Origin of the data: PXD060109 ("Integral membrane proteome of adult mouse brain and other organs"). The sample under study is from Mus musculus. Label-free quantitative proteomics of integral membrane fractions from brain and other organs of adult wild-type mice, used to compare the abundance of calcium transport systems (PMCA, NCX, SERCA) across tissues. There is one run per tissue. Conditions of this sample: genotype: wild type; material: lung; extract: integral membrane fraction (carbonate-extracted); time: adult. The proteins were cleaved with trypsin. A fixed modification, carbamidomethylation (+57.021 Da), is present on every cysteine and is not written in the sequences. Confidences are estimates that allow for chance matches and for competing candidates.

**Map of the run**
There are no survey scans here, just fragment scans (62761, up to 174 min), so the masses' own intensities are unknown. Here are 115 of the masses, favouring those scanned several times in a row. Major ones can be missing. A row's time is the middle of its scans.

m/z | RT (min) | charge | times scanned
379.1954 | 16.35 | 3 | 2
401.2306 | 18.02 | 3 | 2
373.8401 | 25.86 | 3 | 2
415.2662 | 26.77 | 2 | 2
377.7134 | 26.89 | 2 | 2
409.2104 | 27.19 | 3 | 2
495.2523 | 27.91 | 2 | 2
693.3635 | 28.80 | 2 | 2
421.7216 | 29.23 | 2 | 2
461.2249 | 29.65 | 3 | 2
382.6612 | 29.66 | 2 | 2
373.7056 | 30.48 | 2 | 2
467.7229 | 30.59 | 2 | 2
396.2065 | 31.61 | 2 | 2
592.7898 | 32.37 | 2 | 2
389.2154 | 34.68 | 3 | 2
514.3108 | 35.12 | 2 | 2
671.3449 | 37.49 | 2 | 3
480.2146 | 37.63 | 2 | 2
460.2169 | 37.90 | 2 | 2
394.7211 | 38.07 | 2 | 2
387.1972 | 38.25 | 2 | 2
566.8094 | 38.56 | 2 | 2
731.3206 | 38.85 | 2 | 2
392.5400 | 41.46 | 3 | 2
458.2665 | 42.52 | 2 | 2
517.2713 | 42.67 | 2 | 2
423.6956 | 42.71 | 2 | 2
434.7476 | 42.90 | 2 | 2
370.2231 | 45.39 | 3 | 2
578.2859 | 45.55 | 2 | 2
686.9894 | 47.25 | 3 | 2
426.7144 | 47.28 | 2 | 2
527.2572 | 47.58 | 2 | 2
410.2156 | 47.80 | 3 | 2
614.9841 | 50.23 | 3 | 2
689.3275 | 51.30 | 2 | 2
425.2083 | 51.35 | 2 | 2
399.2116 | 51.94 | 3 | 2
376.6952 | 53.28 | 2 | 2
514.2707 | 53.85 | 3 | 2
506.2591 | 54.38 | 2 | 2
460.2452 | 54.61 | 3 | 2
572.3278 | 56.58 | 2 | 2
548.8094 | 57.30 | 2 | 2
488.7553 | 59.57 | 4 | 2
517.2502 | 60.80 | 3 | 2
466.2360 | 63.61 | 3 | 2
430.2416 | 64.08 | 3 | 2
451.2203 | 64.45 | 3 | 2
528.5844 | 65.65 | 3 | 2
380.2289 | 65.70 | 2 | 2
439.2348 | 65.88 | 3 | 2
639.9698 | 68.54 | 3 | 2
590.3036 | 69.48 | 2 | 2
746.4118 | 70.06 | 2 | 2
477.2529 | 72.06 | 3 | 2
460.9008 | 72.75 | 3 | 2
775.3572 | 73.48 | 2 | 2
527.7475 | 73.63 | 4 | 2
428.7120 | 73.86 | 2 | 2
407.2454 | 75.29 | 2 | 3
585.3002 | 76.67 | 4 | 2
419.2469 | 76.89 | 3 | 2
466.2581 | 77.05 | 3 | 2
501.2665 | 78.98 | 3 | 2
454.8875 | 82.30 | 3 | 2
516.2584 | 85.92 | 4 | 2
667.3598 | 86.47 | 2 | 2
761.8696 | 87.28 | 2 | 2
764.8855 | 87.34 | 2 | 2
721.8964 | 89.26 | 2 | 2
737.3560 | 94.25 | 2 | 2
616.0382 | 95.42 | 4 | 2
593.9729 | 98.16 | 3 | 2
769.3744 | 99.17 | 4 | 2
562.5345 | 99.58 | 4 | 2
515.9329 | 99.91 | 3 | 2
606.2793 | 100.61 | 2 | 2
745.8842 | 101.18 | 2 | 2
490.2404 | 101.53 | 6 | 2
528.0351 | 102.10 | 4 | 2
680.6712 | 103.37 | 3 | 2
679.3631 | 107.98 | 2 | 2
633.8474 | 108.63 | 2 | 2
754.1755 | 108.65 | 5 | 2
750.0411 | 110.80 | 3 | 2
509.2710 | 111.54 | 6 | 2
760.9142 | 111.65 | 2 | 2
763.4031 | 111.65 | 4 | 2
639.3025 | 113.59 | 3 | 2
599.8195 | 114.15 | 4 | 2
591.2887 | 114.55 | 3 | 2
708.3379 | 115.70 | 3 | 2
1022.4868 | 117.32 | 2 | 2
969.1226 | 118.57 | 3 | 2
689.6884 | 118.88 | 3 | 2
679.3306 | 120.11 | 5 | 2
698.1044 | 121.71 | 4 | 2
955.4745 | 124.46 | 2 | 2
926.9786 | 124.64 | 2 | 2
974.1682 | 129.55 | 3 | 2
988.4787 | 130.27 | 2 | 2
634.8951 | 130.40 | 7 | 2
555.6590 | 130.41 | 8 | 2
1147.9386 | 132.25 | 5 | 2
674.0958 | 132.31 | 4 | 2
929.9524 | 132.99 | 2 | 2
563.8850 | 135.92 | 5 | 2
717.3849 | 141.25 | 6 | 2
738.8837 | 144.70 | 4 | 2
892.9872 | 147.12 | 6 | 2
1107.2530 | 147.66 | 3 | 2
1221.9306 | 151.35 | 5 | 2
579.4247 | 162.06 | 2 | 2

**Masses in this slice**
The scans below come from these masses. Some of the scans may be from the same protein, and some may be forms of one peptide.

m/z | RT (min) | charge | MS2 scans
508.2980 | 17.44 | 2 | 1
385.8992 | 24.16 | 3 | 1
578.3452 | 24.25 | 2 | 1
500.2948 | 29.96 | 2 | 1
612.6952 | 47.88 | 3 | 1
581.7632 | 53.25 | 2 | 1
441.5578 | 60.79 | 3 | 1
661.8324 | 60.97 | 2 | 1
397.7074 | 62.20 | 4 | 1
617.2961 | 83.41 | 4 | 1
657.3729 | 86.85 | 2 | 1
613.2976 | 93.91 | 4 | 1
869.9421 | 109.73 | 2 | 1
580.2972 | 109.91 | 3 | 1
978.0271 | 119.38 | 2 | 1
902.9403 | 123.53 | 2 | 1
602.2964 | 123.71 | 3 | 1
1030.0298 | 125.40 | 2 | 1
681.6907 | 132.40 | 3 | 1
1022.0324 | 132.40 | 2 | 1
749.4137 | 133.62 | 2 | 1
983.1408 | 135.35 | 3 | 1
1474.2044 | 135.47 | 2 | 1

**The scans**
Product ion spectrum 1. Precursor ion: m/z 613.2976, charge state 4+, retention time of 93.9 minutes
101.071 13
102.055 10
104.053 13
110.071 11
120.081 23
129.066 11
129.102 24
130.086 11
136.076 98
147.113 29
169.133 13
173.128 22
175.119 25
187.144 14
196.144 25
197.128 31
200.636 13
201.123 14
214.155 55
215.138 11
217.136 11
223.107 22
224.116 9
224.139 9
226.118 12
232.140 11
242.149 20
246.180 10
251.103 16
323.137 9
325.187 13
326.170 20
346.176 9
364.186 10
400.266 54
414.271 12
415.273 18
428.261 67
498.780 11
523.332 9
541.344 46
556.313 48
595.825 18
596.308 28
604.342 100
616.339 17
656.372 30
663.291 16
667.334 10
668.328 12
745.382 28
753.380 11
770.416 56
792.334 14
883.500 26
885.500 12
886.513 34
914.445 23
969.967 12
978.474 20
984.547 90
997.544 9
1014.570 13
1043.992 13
Peak labels: 175.119 y1 +R | 400.266 y3 +PK | 200.636 y3++ | 616.339 y5 +TD | 745.382 y6 +E | 914.445 y15++ | 978.474 y16++ +Q | 1043.992 y17++ +M | 251.103 b2 +YS | 364.186 b3 +I | 969.967 y16-NH3++ | 346.176 b3-H2O | 223.107 a2 | 101.071 imm. Q | 102.055 imm. E | 104.053 imm. M | 120.081 imm. F | 136.076 imm. Y
Assignment: YSIMQGEYRDTFTIETDPKR (high, 90%)

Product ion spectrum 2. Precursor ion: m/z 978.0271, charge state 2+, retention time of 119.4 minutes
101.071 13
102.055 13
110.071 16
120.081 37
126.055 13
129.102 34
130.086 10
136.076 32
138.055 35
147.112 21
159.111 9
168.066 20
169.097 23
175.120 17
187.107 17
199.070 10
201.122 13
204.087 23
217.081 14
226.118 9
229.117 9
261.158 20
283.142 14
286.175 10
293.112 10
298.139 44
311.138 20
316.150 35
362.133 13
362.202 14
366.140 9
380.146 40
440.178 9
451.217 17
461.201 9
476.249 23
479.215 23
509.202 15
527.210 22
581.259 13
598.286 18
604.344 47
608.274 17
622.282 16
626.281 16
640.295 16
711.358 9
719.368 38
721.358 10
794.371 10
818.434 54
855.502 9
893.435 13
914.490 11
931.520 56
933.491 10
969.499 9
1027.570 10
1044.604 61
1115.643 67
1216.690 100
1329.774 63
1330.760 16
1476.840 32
Peak labels: 147.112 y1 +K | 261.158 y2 +N | 362.202 y3 +T | 476.249 y4 +N | 604.344 y5 +K | 719.368 y6 +D | 818.434 y7 +V | 931.520 y8 +I | 1044.604 y9 +L | 1115.643 y10 +A | 1216.690 y11 +T | 1329.774 y12 +L | 1476.840 y13 +F | 187.107 b2 +VS | 316.150 b3 +E | 479.215 b4 +Y | 626.281 b5 +F | 129.102 y1-H2O | 130.086 y1-NH3 | 914.490 y8-NH3 | 1027.570 y9-NH3 | 169.097 b2-H2O | 298.139 b3-H2O | 461.201 b4-H2O | 608.274 b5-H2O | 721.358 b6-H2O | 893.435 b8-H2O | 159.111 a2 | 451.217 a4 | 598.286 a5 | 199.070 internal SE-H2O | 217.081 internal SE | 283.142 internal YF-CO | 286.175 internal LTA | 293.112 internal EY | 311.138 internal YF | 362.133 internal SEY-H2O | 380.146 internal SEY | 440.178 internal EYF | 527.210 internal SEYF | 102.055 imm. E | 120.081 imm. F | 136.076 imm. Y
Assignment: VSEYFLTALIVDKNTNK (very high, 99%)

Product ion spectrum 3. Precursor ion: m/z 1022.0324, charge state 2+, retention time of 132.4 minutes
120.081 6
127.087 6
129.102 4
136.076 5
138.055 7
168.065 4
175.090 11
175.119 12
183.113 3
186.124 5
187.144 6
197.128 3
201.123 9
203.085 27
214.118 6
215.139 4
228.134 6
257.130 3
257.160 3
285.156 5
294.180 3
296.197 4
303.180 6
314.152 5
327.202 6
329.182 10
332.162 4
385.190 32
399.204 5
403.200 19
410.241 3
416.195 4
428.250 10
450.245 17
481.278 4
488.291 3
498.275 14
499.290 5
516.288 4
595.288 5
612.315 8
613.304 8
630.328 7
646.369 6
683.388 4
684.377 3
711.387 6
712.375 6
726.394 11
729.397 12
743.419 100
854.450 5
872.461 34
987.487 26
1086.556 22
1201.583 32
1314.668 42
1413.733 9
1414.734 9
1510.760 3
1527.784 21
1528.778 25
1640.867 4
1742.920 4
Peak labels: 175.119 y1 +R | 303.180 y2 +Q | 450.245 y3 +F | 646.369 y5 +PV | 743.419 y6 +P | 872.461 y7 +E | 987.487 y8 +D | 1086.556 y9 +V | 1201.583 y10 +D | 1314.668 y11 +L | 1413.733 y12 +V | 1527.784 y13 +N | 1640.867 y14 +I | 203.085 b2 +AM | 403.200 b4 +VT | 516.288 b5 +I | 630.328 b6 +N | 729.397 b7 +V | 726.394 y6-NH3 | 854.450 y7-H2O | 1510.760 y13-NH3 | 385.190 b4-H2O | 498.275 b5-H2O | 612.315 b6-H2O | 613.304 b6-NH3 | 711.387 b7-H2O | 712.375 b7-NH3 | 175.090 a2 | 488.291 a5 | 183.113 internal VT-H2O | 186.124 internal NV-CO | 187.144 internal TI-CO | 197.128 internal PV | 201.123 internal VT | 214.118 internal NV | 215.139 internal TI | 228.134 internal IN | 294.180 internal PPV | 314.152 internal MVT-H2O | 327.202 internal INV | 329.182 internal TIN | 332.162 internal MVT | 428.250 internal VTIN | 120.081 imm. F | 1414.734 y12 isotope | 1528.778 y13 isotope
Assignment: AMVTINVLDVDEPPVFQR (very high, 99%)

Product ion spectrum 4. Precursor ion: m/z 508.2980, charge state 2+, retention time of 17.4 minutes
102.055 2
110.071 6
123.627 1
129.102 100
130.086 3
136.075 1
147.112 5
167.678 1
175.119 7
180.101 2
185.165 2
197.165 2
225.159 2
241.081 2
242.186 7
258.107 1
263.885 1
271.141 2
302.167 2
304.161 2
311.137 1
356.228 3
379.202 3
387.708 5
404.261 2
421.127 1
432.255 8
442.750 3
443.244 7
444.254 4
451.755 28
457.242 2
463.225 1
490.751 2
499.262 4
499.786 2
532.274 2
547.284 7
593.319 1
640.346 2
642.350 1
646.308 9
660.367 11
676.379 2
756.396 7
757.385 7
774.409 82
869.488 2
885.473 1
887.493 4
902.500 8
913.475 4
Peak labels: 147.112 y1 +K | 432.255 y3 +RE | 547.284 y4 +D | 660.367 y5 +L | 774.409 y6 +N | 387.708 y6++ | 902.500 y7 +K | 451.755 y7++ | 242.186 b2 +IK | 356.228 b3 +N | 869.488 b7 | 129.102 y1-H2O | 130.086 y1-NH3 | 642.350 y5-H2O | 756.396 y6-H2O | 757.385 y6-NH3 | 885.473 y7-NH3 | 442.750 y7-H2O++ | 443.244 y7-NH3++ | 225.159 b2-NH3 | 499.786 precursor-NH3++ | 499.262 internal NLDR | 102.055 imm. E
Assignment: IKNLDREK (high, 95%)

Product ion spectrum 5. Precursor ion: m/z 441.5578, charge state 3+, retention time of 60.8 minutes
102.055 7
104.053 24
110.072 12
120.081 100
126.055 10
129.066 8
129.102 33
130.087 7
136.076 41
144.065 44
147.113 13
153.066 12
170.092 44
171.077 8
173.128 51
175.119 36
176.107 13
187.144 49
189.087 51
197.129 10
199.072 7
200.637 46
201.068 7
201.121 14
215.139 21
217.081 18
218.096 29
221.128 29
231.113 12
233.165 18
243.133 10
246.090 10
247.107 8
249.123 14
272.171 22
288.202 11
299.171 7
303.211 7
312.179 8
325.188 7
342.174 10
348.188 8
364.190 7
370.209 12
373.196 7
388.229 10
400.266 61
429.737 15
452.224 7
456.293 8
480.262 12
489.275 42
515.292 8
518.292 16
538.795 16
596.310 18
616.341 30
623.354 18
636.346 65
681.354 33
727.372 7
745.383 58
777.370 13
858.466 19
Against scan 1, the neutral mass is about 1127.51 Da lighter. Recurring here: that scan's y1, y3, y3++, y5 and y6.
Peak labels: 175.119 y1 +R | 303.211 y2 +K | 400.266 y3 +P | 200.637 y3++ | 515.292 y4 +D | 616.341 y5 +T | 745.383 y6 +E | 373.196 y6++ | 858.466 y7 +I | 429.737 y7++ | 480.262 y8++ +T | 217.081 b2 +DT | 727.372 y6-H2O | 364.190 y6-H2O++ | 199.072 b2-H2O | 189.087 a2 | 102.055 imm. E | 120.081 imm. F
Assignment: DTFTIETDPKR (very high, 99%)

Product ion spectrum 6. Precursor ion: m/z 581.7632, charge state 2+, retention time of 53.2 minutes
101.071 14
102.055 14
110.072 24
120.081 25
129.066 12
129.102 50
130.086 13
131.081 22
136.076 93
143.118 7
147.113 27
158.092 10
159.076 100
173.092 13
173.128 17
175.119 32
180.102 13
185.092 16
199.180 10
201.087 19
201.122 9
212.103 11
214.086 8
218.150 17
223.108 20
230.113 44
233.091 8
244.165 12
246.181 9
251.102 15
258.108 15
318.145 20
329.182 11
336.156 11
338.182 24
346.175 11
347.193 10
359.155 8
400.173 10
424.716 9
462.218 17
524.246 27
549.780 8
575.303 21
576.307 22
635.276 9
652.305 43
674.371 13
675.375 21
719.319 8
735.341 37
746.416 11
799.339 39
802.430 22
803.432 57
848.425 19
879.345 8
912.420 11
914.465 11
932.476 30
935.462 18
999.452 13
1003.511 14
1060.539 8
Against scan 1, the neutral mass is about 1287.65 Da lighter. The peaks in common include scan 1's b2 and y1. Moved by the same mass, divided by the ion's charge: scan 1's y17++ to 400.173 (y6++ here).
Peak labels: 175.119 y1 +R | 338.182 y2 +Y | 524.246 y4 +GE | 652.305 y5 +Q | 799.339 y6 +M[+15.9949] | 400.173 y6++ | 912.420 y7 +I | 999.452 y8 +S | 251.102 b2 +YS | 158.092 y1-NH3 | 635.276 y5-NH3 | 318.145 y5-NH3++ | 735.341 y6-CH4SO | 848.425 y7-CH4SO | 935.462 y8-CH4SO | 233.091 b2-H2O | 346.175 b3-H2O | 223.108 a2 | 101.071 imm. Q | 102.055 imm. E | 136.076 imm. Y
Assignment: YSIM[+15.9949]QGEYR (very high, 99%)
Apparently also in the isolation window: TGAEGAVLDEAK, 2+, precursor 580.79. Ions: 147.113 y1 | 159.076 b2 | 218.150 y2 | 230.113 b3 | 347.193 y3 | 359.155 b4 | 462.218 y4 | 575.303 y5 | 674.371 y6 | 802.430 y8

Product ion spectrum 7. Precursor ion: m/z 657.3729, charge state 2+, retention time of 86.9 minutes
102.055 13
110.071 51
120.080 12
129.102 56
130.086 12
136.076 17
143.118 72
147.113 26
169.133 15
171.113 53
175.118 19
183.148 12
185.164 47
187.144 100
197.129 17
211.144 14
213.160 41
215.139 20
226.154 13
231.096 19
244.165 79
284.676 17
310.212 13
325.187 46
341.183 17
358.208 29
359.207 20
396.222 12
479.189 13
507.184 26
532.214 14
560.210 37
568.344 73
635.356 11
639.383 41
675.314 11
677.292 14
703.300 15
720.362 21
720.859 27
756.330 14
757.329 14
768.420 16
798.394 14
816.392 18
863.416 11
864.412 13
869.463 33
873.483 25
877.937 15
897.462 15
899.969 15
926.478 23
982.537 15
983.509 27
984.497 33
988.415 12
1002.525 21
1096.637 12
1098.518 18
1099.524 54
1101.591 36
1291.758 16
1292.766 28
Peak labels: 175.118 y1 +R | 873.483 y8 | 1002.525 y9 +E | 1101.591 y10 +V | 213.160 b2 +IV | 984.497 y9-H2O | 185.164 a2 | 102.055 imm. E
Assignment: IVVETQDALGLR (high, 90%)

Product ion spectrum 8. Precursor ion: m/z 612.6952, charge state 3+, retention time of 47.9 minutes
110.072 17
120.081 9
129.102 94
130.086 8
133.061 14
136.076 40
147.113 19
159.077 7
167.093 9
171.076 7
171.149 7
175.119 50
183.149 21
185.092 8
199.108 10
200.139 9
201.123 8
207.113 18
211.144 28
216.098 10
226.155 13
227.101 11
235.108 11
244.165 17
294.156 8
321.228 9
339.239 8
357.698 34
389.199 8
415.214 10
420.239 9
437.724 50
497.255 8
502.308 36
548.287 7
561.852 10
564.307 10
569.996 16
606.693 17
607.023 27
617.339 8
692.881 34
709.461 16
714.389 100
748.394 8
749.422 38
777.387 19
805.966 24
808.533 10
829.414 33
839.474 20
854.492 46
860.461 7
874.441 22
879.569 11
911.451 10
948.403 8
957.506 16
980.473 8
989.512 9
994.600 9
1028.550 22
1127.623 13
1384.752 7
Peak labels: 175.119 y1 +R | 502.308 y4 +KAQ | 617.339 y5 +D | 714.389 y6 +P | 357.698 y6++ | 829.414 y7 +D | 415.214 y7++ | 957.506 y8 +K | 1028.550 y9 +A | 1127.623 y10 +V | 564.307 y10++ | 1384.752 y13 +GTV | 692.881 y13++ | 749.422 y14++ +I | 805.966 y15++ +L | 854.492 y16++ +P | 569.996 y16+++ | 226.155 b2 +KP | 339.239 b3 +L | 709.461 b7 | 808.533 b8 +V | 879.569 b9 +A | 561.852 b11++ +KD | 321.228 b3-H2O | 606.693 precursor-H2O+++ | 607.023 precursor-NH3+++ | 159.077 internal GT | 183.149 internal PL-CO | 200.139 internal AK | 201.123 internal TV | 211.144 internal PL
Assignment: KPLIGTVVAKDPDKAQR (very high, 99%)

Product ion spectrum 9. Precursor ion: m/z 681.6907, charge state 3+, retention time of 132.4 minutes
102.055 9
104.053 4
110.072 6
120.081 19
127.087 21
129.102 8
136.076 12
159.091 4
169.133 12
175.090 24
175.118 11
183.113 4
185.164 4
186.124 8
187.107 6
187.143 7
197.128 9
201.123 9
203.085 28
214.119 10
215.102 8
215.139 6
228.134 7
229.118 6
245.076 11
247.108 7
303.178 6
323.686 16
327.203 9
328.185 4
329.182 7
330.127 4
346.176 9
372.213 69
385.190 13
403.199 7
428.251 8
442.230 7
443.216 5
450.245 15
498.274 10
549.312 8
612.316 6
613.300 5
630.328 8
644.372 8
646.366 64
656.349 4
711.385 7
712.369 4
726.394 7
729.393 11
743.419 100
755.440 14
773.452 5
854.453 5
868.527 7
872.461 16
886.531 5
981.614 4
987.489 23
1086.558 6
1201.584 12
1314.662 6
The same neutral mass as scan 3, in a different charge state and at about the same time. Recurring here: scan 3's y3, y5, y6, y7, y8, y9, y10 and y11.
Peak labels: 175.118 y1 +R | 303.178 y2 +Q | 450.245 y3 +F | 549.312 y4 +V | 646.366 y5 +P | 323.686 y5++ | 743.419 y6 +P | 372.213 y6++ | 872.461 y7 +E | 987.489 y8 +D | 1086.558 y9 +V | 1201.584 y10 +D | 1314.662 y11 +L | 203.085 b2 +AM | 403.199 b4 +VT | 630.328 b6 +IN | 729.393 b7 +V | 726.394 y6-NH3 | 854.453 y7-H2O | 385.190 b4-H2O | 498.274 b5-H2O | 612.316 b6-H2O | 613.300 b6-NH3 | 711.385 b7-H2O | 712.369 b7-NH3 | 175.090 a2 | 169.133 internal PV-CO | 183.113 internal VT-H2O | 186.124 internal NV-CO | 187.107 internal DV-CO | 187.143 internal TI-CO | 197.128 internal PV | 201.123 internal VT | 214.119 internal NV | 215.102 internal DV | 215.139 internal TI | 228.134 internal IN | 229.118 internal LD | 245.076 internal DE | 327.203 internal INV | 328.185 internal VLD | 329.182 internal TIN | 330.127 internal DVD | 428.251 internal VTIN | 442.230 internal NVLD | 443.216 internal LDVD | 102.055 imm. E | 104.053 imm. M | 120.081 imm. F
Assignment: AMVTINVLDVDEPPVFQR (very high, 99%)

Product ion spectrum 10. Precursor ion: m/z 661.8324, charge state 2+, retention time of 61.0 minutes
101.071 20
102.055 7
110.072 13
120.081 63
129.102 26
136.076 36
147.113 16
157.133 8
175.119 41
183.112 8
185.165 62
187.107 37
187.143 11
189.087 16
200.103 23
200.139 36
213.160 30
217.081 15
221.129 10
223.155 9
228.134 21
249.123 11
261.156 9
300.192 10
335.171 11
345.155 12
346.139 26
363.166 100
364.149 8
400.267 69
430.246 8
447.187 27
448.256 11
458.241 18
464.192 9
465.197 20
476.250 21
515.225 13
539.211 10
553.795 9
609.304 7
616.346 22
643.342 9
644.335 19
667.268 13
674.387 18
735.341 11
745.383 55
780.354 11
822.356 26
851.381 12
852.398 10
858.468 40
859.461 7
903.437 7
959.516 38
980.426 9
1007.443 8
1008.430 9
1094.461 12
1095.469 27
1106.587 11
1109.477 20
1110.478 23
The same neutral mass as scan 5, in a different charge state and at about the same time. The peaks in common include scan 5's b2, y1, y3, y5, y6 and y7.
Peak labels: 175.119 y1 +R | 400.267 y3 +PK | 616.346 y5 +TD | 745.383 y6 +E | 858.468 y7 +I | 959.516 y8 +T | 1106.587 y9 +F | 553.795 y9++ | 217.081 b2 +DT | 364.149 b3 +F | 465.197 b4 +T | 346.139 b3-H2O | 447.187 b4-H2O | 189.087 a2 | 102.055 imm. E | 120.081 imm. F
Assignment: DTFTIETDPKR (very high, 99%)

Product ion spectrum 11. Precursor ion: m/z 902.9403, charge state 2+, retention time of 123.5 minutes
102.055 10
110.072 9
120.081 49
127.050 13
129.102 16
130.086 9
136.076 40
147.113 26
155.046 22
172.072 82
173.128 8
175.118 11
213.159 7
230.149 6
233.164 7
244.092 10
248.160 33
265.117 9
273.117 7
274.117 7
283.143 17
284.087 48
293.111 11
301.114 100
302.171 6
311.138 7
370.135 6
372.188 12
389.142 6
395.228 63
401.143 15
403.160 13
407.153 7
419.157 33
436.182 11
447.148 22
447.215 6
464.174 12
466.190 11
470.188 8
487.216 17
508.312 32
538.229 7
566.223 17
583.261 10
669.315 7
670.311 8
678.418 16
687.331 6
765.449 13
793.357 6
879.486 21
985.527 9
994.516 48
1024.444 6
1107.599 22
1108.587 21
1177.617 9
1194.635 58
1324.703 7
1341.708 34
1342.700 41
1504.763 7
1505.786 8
Peak labels: 147.113 y1 +K | 248.160 y2 +T | 395.228 y3 +F | 508.312 y4 +I | 678.418 y6 +GL | 765.449 y7 +S | 879.486 y8 +N | 994.516 y9 +D | 1107.599 y10 +I | 1194.635 y11 +S | 1341.708 y12 +F | 1504.763 y13 +Y | 172.072 b2 +GN | 301.114 b3 +E | 464.174 b4 +Y | 129.102 y1-H2O | 130.086 y1-NH3 | 230.149 y2-H2O | 1177.617 y11-NH3 | 155.046 b2-NH3 | 284.087 b3-NH3 | 447.148 b4-NH3 | 793.357 b7-H2O | 273.117 a3 | 436.182 a4 | 244.092 internal NE | 265.117 internal EY-CO | 283.143 internal YF-CO | 293.111 internal EY | 311.138 internal YF | 372.188 internal NSGL | 389.142 internal NEY-H2O | 407.153 internal NEY | 102.055 imm. E | 120.081 imm. F | 136.076 imm. Y | 1342.700 y12 isotope
Assignment: GNEYFSIDNSGLIFTK (very high, 99%)

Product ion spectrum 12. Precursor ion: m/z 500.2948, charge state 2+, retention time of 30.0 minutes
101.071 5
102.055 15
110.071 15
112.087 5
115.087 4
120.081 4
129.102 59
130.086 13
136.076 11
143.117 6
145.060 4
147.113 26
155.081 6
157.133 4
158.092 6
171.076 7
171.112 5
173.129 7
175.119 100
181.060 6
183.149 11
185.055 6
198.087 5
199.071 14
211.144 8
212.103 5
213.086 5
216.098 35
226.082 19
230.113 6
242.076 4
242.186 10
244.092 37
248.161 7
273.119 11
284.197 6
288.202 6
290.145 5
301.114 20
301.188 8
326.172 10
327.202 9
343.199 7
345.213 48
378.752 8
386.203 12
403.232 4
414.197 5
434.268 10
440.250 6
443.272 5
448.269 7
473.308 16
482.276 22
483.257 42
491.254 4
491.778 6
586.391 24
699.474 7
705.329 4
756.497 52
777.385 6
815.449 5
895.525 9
Peak labels: 147.113 y1 +K | 248.161 y2 +T | 345.213 y3 +P | 473.308 y4 +K | 586.391 y5 +I | 699.474 y6 +I | 756.497 y7 +G | 378.752 y7++ | 443.272 y8++ +E | 244.092 b2 +NE | 301.114 b3 +G | 414.197 b4 +I | 129.102 y1-H2O | 130.086 y1-NH3 | 327.202 y3-H2O | 434.268 y8-H2O++ | 226.082 b2-H2O | 216.098 a2 | 273.119 a3 | 386.203 a4 | 491.778 precursor-NH3++ | 143.117 internal GI-CO | 171.112 internal GI | 242.186 internal IK | 284.197 internal GII | 102.055 imm. E
Assignment: NEGIIKPTK (very high, 99%)

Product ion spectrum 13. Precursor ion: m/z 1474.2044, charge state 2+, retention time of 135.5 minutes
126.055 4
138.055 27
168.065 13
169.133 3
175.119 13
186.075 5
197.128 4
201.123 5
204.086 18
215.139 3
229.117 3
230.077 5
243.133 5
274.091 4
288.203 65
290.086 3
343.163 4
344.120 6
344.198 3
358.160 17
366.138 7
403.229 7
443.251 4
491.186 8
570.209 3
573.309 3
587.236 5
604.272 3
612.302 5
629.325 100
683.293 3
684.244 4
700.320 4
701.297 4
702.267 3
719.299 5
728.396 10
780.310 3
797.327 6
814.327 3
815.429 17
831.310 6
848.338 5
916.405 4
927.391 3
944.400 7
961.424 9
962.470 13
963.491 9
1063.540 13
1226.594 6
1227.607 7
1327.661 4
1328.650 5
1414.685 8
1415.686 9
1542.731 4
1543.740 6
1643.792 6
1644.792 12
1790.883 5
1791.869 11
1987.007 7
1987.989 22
Peak labels: 175.119 y1 +R | 288.203 y2 +I | 403.229 y3 +D | 629.325 y5 +PE | 728.396 y6 +V | 815.429 y7 +S | 1063.540 y9 +TF | 1226.594 y10 +Y | 1327.661 y11 +T | 1414.685 y12 +S | 1542.731 y13 +Q | 1643.792 y14 +T | 243.133 b2 +LE | 358.160 b3 +D | 700.320 b6 +IND | 961.424 b8 +NF | 612.302 y5-NH3 | 683.293 b6-NH3 | 797.327 b7-NH3 | 944.400 b8-NH3 | 215.139 a2 | 169.133 internal PV-CO | 197.128 internal PV | 201.123 internal DI-CO | 229.117 internal DI | 230.077 internal ND | 343.163 internal DIN | 344.120 internal NDN | 344.198 internal FPV | 491.186 internal NDNF | 1227.607 y10 isotope | 1415.686 y12 isotope | 1543.740 y13 isotope
Assignment: LEDINDNFPVFTQSTYTFSVPEDIR (very high, 99%)

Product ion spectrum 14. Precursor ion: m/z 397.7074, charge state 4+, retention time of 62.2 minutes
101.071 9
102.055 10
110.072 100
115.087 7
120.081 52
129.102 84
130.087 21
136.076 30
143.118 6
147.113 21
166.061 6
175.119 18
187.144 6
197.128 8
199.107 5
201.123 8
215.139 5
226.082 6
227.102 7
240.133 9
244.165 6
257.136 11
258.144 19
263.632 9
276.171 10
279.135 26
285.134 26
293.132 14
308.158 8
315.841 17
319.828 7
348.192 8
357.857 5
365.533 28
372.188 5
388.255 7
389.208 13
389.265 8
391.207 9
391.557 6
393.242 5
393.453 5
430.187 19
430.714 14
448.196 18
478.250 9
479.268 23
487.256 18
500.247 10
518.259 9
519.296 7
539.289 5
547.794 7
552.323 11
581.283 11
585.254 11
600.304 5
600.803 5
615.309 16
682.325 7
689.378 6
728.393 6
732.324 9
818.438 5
Peak labels: 147.113 y1 +K | 518.259 y4 +ENQ | 615.309 y5 +P | 308.158 y5++ | 728.393 y6 +L | 285.134 b2 +HF | 448.196 b3 +Y | 585.254 b4 +H | 293.132 b4++ | 732.324 b5 +F | 430.714 b6++ +K | 487.256 b7++ +L | 600.304 b9++ +PE | 129.102 y1-H2O | 130.087 y1-NH3 | 258.144 y2-NH3 | 372.188 y3-NH3 | 500.247 y4-H2O | 430.187 b3-H2O | 478.250 b7-H2O++ | 257.136 a2 | 393.453 precursor-NH3++++ | 199.107 internal PE-CO | 227.102 internal PE | 276.171 internal FK | 101.071 imm. Q | 102.055 imm. E | 110.072 imm. H | 120.081 imm. F | 136.076 imm. Y | 600.803 b9++ isotope
Assignment: HFYHFKLPENQK (very high, 99%)

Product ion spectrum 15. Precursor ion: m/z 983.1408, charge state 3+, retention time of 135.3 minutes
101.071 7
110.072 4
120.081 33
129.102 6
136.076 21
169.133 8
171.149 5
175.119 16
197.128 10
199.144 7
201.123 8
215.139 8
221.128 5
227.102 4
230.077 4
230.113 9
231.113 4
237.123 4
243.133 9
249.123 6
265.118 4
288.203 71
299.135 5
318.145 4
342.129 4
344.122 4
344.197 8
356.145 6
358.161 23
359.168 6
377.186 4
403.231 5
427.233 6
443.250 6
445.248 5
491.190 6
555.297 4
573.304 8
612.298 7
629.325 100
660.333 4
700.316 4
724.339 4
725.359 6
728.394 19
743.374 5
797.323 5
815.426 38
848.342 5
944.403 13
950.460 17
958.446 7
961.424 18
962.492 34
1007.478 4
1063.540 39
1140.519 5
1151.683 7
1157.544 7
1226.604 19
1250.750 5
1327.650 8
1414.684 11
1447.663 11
The same neutral mass as scan 13, at another charge and at about the same time. Shared peaks include that scan's y3, y5, y6, y7, y9, y10, y11 and y12.
Peak labels: 175.119 y1 +R | 288.203 y2 +I | 403.231 y3 +D | 629.325 y5 +PE | 728.394 y6 +V | 815.426 y7 +S | 962.492 y8 +F | 1063.540 y9 +T | 1226.604 y10 +Y | 1327.650 y11 +T | 1414.684 y12 +S | 243.133 b2 +LE | 358.161 b3 +D | 700.316 b6 +IND | 961.424 b8 +NF | 1157.544 b10 +PV | 612.298 y5-NH3 | 797.323 b7-NH3 | 944.403 b8-NH3 | 1140.519 b10-NH3 | 215.139 a2 | 169.133 internal PV-CO | 197.128 internal PV | 221.128 internal FT-CO | 227.102 internal PE | 230.077 internal ND | 230.113 internal TQ | 231.113 internal FT-H2O | 237.123 internal TY-CO | 249.123 internal FT | 265.118 internal TY | 342.129 internal PED | 344.122 internal NDN | 344.197 internal FPV | 359.168 internal NFP | 445.248 internal PVFT | 491.190 internal NDNF | 573.304 internal PVFTQ | 660.333 internal PVFTQS | 101.071 imm. Q | 120.081 imm. F | 136.076 imm. Y
Assignment: LEDINDNFPVFTQSTYTFSVPEDIR (very high, 99%)

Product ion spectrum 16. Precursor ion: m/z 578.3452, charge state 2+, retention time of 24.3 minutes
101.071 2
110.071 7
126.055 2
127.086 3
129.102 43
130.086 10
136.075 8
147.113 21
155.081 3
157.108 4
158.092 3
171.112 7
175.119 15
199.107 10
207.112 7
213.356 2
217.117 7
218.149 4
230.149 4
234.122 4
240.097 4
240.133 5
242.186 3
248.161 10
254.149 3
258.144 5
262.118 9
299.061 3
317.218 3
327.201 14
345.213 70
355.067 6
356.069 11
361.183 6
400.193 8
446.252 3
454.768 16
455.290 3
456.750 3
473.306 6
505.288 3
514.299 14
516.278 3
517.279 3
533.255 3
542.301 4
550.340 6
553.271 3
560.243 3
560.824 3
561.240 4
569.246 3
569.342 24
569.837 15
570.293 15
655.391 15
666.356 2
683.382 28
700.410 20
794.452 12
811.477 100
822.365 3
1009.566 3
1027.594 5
Against scan 12, the neutral mass is about 156.10 Da heavier. Shared peaks include that scan's y1, y2, y3 and y4. Shifted by that mass: that scan's b2 to 400.193 (b3 here), b4 to 570.293 (b5 here).
Peak labels: 147.113 y1 +K | 248.161 y2 +T | 345.213 y3 +P | 473.306 y4 +K | 400.193 b3 +RNE | 570.293 b5 +GI | 683.382 b6 +I | 811.477 b7 +K | 454.768 b8++ +P | 505.288 b9++ +T | 129.102 y1-H2O | 130.086 y1-NH3 | 230.149 y2-H2O | 327.201 y3-H2O | 553.271 b5-NH3 | 666.356 b6-NH3 | 794.452 b7-NH3 | 446.252 b8-NH3++ | 542.301 a5 | 655.391 a6 | 569.342 precursor-H2O++ | 569.837 precursor-NH3++ | 171.112 internal GI | 199.107 internal PT | 242.186 internal IK
Assignment: RNEGIIKPTK (very high, 99%)

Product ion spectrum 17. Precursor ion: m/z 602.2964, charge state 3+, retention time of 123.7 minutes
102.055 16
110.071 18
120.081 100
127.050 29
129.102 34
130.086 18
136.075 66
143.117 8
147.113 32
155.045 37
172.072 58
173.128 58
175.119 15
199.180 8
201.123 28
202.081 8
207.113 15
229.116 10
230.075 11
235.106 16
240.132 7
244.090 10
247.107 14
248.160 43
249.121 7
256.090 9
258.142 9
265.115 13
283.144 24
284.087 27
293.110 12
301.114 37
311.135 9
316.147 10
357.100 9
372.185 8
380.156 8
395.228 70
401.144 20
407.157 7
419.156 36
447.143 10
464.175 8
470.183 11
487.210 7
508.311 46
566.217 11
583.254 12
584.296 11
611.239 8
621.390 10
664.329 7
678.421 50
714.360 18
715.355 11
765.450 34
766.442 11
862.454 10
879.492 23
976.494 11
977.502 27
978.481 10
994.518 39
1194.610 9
The same neutral mass as scan 11, at another charge and at about the same time. Recurring here: scan 11's y1, y2, y3, y4, y6, y7, y8 and y9.
Peak labels: 147.113 y1 +K | 248.160 y2 +T | 395.228 y3 +F | 508.311 y4 +I | 621.390 y5 +L | 678.421 y6 +G | 765.450 y7 +S | 879.492 y8 +N | 994.518 y9 +D | 172.072 b2 +GN | 301.114 b3 +E | 464.175 b4 +Y | 611.239 b5 +F | 129.102 y1-H2O | 130.086 y1-NH3 | 155.045 b2-NH3 | 284.087 b3-NH3 | 583.254 a5 | 173.128 internal SI-CO | 201.123 internal SI | 202.081 internal NS | 207.113 internal FS-CO | 229.116 internal ID | 230.075 internal DN | 235.106 internal FS | 240.132 internal SGL-H2O | 244.090 internal NE | 249.121 internal FT | 258.142 internal SGL | 265.115 internal EY-CO | 293.110 internal EY | 316.147 internal SID | 372.185 internal NSGL | 407.157 internal NEY | 102.055 imm. E | 120.081 imm. F | 136.075 imm. Y
Assignment: GNEYFSIDNSGLIFTK (very high, 99%)

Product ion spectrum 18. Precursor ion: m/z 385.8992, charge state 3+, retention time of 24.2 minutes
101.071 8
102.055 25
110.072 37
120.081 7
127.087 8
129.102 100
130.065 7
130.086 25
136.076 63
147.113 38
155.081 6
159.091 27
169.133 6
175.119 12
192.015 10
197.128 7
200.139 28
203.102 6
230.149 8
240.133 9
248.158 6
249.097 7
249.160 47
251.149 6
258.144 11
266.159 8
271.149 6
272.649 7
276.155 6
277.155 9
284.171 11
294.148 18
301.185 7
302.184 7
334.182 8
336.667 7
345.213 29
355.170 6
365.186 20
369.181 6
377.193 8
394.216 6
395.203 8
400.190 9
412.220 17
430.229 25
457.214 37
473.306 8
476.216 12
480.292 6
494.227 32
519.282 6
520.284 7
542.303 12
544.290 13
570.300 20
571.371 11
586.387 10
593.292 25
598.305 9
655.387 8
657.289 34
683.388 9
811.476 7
Same neutral mass as scan 16, in a different charge state and at about the same time. The peaks in common include scan 16's b3, b5, b6, b7, y1, y2, y3 and y4.
Peak labels: 147.113 y1 +K | 248.158 y2 +T | 345.213 y3 +P | 473.306 y4 +K | 586.387 y5 +I | 271.149 b2 +RN | 400.190 b3 +E | 457.214 b4 +G | 570.300 b5 +I | 683.388 b6 +I | 811.476 b7 +K | 129.102 y1-H2O | 130.086 y1-NH3 | 230.149 y2-H2O | 542.303 a5 | 655.387 a6 | 102.055 imm. E
Assignment: RNEGIIKPTK (very high, 99%)

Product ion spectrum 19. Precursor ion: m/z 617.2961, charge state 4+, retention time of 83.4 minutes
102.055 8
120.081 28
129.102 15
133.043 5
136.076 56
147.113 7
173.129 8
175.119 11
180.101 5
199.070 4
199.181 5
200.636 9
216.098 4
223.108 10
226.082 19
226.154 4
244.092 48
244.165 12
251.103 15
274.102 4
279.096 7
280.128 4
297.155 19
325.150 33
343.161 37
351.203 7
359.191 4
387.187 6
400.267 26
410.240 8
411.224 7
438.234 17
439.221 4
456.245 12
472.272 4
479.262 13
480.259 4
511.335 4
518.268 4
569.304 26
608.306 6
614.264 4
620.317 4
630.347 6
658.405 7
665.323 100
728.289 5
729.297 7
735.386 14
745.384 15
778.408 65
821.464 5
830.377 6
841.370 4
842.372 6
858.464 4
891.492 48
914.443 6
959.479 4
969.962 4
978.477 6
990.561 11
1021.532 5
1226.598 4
Against scan 1, this peptide measures about 15.99 Da heavier. The peaks in common include that scan's b2, y1, y3, y3++, y6, y15++ and y16++.
Peak labels: 175.119 y1 +R | 400.267 y3 +PK | 200.636 y3++ | 745.384 y6 +ETD | 858.464 y7 +I | 480.259 y8++ +T | 914.443 y15++ | 978.477 y16++ +Q | 251.103 b2 +YS | 969.962 y16-NH3++ | 223.108 a2 | 102.055 imm. E | 120.081 imm. F | 136.076 imm. Y
Assignment: YSIM[+15.9949]QGEYRDTFTIETDPKR (high, 90%)

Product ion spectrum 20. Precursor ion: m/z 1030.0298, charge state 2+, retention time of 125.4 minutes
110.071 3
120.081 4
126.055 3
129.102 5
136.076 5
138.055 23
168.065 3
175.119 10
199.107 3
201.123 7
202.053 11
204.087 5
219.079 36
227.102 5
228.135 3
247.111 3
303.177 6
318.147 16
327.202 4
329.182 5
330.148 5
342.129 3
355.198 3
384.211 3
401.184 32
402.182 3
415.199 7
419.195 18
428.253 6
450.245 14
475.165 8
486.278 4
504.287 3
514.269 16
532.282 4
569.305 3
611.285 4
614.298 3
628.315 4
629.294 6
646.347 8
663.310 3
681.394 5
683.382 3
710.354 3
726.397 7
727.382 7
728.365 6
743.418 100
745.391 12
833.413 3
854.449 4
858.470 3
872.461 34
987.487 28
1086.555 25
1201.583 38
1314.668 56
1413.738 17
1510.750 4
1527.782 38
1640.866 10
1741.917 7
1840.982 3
Compared with scan 9, the neutral mass is about 15.99 Da heavier. The peaks in common include scan 9's y2, y3, y6, y7, y8, y9, y10 and y11. Shifted by that mass: that scan's b2 to 219.079, b4 to 419.195, b7 to 745.391.
Peak labels: 175.119 y1 +R | 303.177 y2 +Q | 450.245 y3 +F | 743.418 y6 +PPV | 872.461 y7 +E | 987.487 y8 +D | 1086.555 y9 +V | 1201.583 y10 +D | 1314.668 y11 +L | 1413.738 y12 +V | 1527.782 y13 +N | 1640.866 y14 +I | 1741.917 y15 +T | 1840.982 y16 +V | 219.079 b2 +AM[+15.9949] | 318.147 b3 +V | 419.195 b4 +T | 532.282 b5 +I | 745.391 b7 +NV | 858.470 b8 +L | 1510.750 b14 | 726.397 y6-NH3 | 854.449 y7-H2O | 355.198 b4-CH4SO | 401.184 b4-H2O | 514.269 b5-H2O | 628.315 b6-H2O | 629.294 b6-NH3 | 681.394 b7-CH4SO | 727.382 b7-H2O | 728.365 b7-NH3 | 504.287 a5 | 199.107 internal EP-CO | 201.123 internal VT | 227.102 internal EP | 228.135 internal IN | 247.111 internal M[+15.9949]V | 327.202 internal INV | 329.182 internal TIN | 342.129 internal DEP | 428.253 internal VTIN | 569.305 internal PPVFQ | 120.081 imm. F
Assignment: AM[+15.9949]VTINVLDVDEPPVFQR (very high, 99%)

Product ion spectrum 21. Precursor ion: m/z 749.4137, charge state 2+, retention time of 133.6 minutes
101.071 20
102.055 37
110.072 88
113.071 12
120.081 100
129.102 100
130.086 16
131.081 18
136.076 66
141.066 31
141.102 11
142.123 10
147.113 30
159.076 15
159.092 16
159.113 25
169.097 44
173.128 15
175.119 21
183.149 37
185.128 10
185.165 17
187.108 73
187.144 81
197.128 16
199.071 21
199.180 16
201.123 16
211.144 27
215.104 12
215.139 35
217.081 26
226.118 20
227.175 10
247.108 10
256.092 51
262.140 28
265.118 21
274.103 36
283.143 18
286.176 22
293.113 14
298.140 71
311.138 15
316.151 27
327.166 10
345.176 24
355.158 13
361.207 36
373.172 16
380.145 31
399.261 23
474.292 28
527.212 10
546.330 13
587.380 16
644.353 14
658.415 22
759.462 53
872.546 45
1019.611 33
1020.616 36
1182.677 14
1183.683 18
Relative to scan 2, this peptide measures about 457.23 Da lighter. Shared peaks include scan 2's b2, b3 and y1. Moved by the same mass: scan 2's y6 to 262.140 (y2 here), y7 to 361.207 (y3 here), y8 to 474.292 (y4 here), y9 to 587.380 (y5 here), y10 to 658.415 (y6 here).
Peak labels: 147.113 y1 +K | 262.140 y2 +D | 361.207 y3 +V | 474.292 y4 +I | 587.380 y5 +L | 658.415 y6 +A | 759.462 y7 +T | 872.546 y8 +L | 1019.611 y9 +F | 1182.677 y10 +Y | 187.108 b2 +VS | 316.151 b3 +E | 129.102 y1-H2O | 130.086 y1-NH3 | 169.097 b2-H2O | 298.140 b3-H2O | 159.113 a2 | 286.176 internal LTA | 380.145 internal SEY | 399.261 internal LTAL | 527.212 internal SEYF | 102.055 imm. E | 120.081 imm. F | 136.076 imm. Y | 1020.616 y9 isotope | 1183.683 y10 isotope
Assignment: VSEYFLTALIVDK (very high, 99%)

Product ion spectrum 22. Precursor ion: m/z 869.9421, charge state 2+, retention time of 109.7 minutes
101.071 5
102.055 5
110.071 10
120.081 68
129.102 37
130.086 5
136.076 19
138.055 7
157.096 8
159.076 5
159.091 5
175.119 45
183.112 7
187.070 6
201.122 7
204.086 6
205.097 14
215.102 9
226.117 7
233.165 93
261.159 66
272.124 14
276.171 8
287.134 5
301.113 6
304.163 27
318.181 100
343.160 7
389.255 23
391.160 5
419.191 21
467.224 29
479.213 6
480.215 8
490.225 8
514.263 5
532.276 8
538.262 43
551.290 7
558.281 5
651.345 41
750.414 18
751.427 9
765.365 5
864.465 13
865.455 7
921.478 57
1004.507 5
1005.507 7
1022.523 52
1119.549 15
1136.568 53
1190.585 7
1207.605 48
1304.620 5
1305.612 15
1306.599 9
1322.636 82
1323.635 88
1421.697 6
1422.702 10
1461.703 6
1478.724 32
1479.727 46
Peak labels: 175.119 y1 +R | 304.163 y2 +E | 467.224 y3 +Y | 538.262 y4 +A | 651.345 y5 +L | 750.414 y6 +V | 864.465 y7 +N | 921.478 y8 +G | 1022.523 y9 +T | 1136.568 y10 +N | 1207.605 y11 +A | 1322.636 y12 +D | 1421.697 y13 +V | 1478.724 y14 +G | 261.159 b2 +IF | 318.181 b3 +G | 532.276 b5 +VD | 287.134 y2-NH3 | 1004.507 y9-H2O | 1005.507 y9-NH3 | 1119.549 y10-NH3 | 1190.585 y11-NH3 | 1304.620 y12-H2O | 1305.612 y12-NH3 | 1461.703 y14-NH3 | 514.263 b5-H2O | 233.165 a2 | 129.102 internal GV-CO | 157.096 internal GV | 159.076 internal TG | 187.070 internal DA | 205.097 internal FG | 215.102 internal VD | 272.124 internal GVD | 301.113 internal DAN | 343.160 internal GVDA | 419.191 internal FGVD | 102.055 imm. E | 120.081 imm. F | 136.076 imm. Y | 1323.635 y12 isotope | 1422.702 y13 isotope | 1479.727 y14 isotope
Assignment: IFGVDANTGNVLAYER (very high, 99%)

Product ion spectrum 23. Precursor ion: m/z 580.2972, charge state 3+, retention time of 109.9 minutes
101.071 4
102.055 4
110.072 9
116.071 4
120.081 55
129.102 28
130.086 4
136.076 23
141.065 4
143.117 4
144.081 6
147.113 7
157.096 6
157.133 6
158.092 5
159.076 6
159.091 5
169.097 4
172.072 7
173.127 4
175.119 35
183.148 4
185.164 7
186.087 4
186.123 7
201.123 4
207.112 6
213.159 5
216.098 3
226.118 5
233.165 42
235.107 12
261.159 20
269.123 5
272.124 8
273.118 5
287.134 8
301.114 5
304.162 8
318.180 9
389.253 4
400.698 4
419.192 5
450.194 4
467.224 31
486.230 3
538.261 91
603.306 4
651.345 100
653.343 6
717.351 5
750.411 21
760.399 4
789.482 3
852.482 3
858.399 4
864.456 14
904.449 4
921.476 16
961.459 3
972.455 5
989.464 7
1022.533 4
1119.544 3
Same neutral mass as scan 22, in a different charge state and at about the same time. Recurring here: scan 22's y2, y3, y4, y5, y6, y7, y8 and y9.
Peak labels: 175.119 y1 +R | 304.162 y2 +E | 467.224 y3 +Y | 538.261 y4 +A | 651.345 y5 +L | 750.411 y6 +V | 864.456 y7 +N | 921.476 y8 +G | 1022.533 y9 +T | 261.159 b2 +IF | 318.180 b3 +G | 603.306 b6 +VDA | 717.351 b7 +N | 989.464 b10 +TGN | 158.092 y1-NH3 | 287.134 y2-NH3 | 450.194 y3-NH3 | 904.449 y8-NH3 | 1119.544 y10-NH3 | 858.399 b9-NH3 | 233.165 a2 | 129.102 internal GV-CO | 141.065 internal TG-H2O | 157.096 internal GV | 159.076 internal TG | 172.072 internal GN | 185.164 internal VL-CO | 186.087 internal AN | 207.112 internal AY-CO | 213.159 internal VL | 216.098 internal NT | 235.107 internal AY | 272.124 internal GVD | 273.118 internal NTG | 301.114 internal DAN | 419.192 internal FGVD | 102.055 imm. E | 120.081 imm. F | 136.076 imm. Y
Assignment: IFGVDANTGNVLAYER (very high, 99%)

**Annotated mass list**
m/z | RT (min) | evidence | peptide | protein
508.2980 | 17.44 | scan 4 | IKNLDREK | Cdh5
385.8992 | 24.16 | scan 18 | RNEGIIKPTK | Cdh5
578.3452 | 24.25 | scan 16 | RNEGIIKPTK | Cdh5
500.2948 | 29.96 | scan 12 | NEGIIKPTK | Cdh5
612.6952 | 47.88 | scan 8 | KPLIGTVVAKDPDKAQR | Cdh5
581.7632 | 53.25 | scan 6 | YSIM[+15.9949]QGEYR | Cdh5
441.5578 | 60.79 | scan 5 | DTFTIETDPKR | Cdh5
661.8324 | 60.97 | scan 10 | DTFTIETDPKR | Cdh5
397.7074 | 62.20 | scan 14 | HFYHFKLPENQK | Cdh5
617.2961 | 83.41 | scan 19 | YSIM[+15.9949]QGEYRDTFTIETDPKR | Cdh5
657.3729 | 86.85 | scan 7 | IVVETQDALGLR | Cdh5
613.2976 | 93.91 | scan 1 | YSIMQGEYRDTFTIETDPKR | Cdh5
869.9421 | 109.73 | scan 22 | IFGVDANTGNVLAYER | Cdh5
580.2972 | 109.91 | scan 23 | IFGVDANTGNVLAYER | Cdh5
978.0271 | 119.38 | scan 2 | VSEYFLTALIVDKNTNK | Cdh5
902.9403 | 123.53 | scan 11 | GNEYFSIDNSGLIFTK | Cdh5
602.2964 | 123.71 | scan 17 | GNEYFSIDNSGLIFTK | Cdh5
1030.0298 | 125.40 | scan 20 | AM[+15.9949]VTINVLDVDEPPVFQR | Cdh5
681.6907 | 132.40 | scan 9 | AMVTINVLDVDEPPVFQR | Cdh5
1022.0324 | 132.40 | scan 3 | AMVTINVLDVDEPPVFQR | Cdh5
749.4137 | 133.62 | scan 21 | VSEYFLTALIVDK | Cdh5
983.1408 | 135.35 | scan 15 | LEDINDNFPVFTQSTYTFSVPEDIR | Cdh5
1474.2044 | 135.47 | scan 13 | LEDINDNFPVFTQSTYTFSVPEDIR | Cdh5

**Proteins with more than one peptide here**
- Scans 1, 2, 3, 4, 5, 6, 7, 8, 9, 10, 11, 12, 13, 14, 15, 16, 17, 18, 19, 20, 21, 22 and 23: 15 peptides of Cadherin-5 (Cdh5, P55284). These scans cover residues 90-105, 111-127, 194-217, 223-234, 246-270, 293-321 and 356-402 of its 784 residues.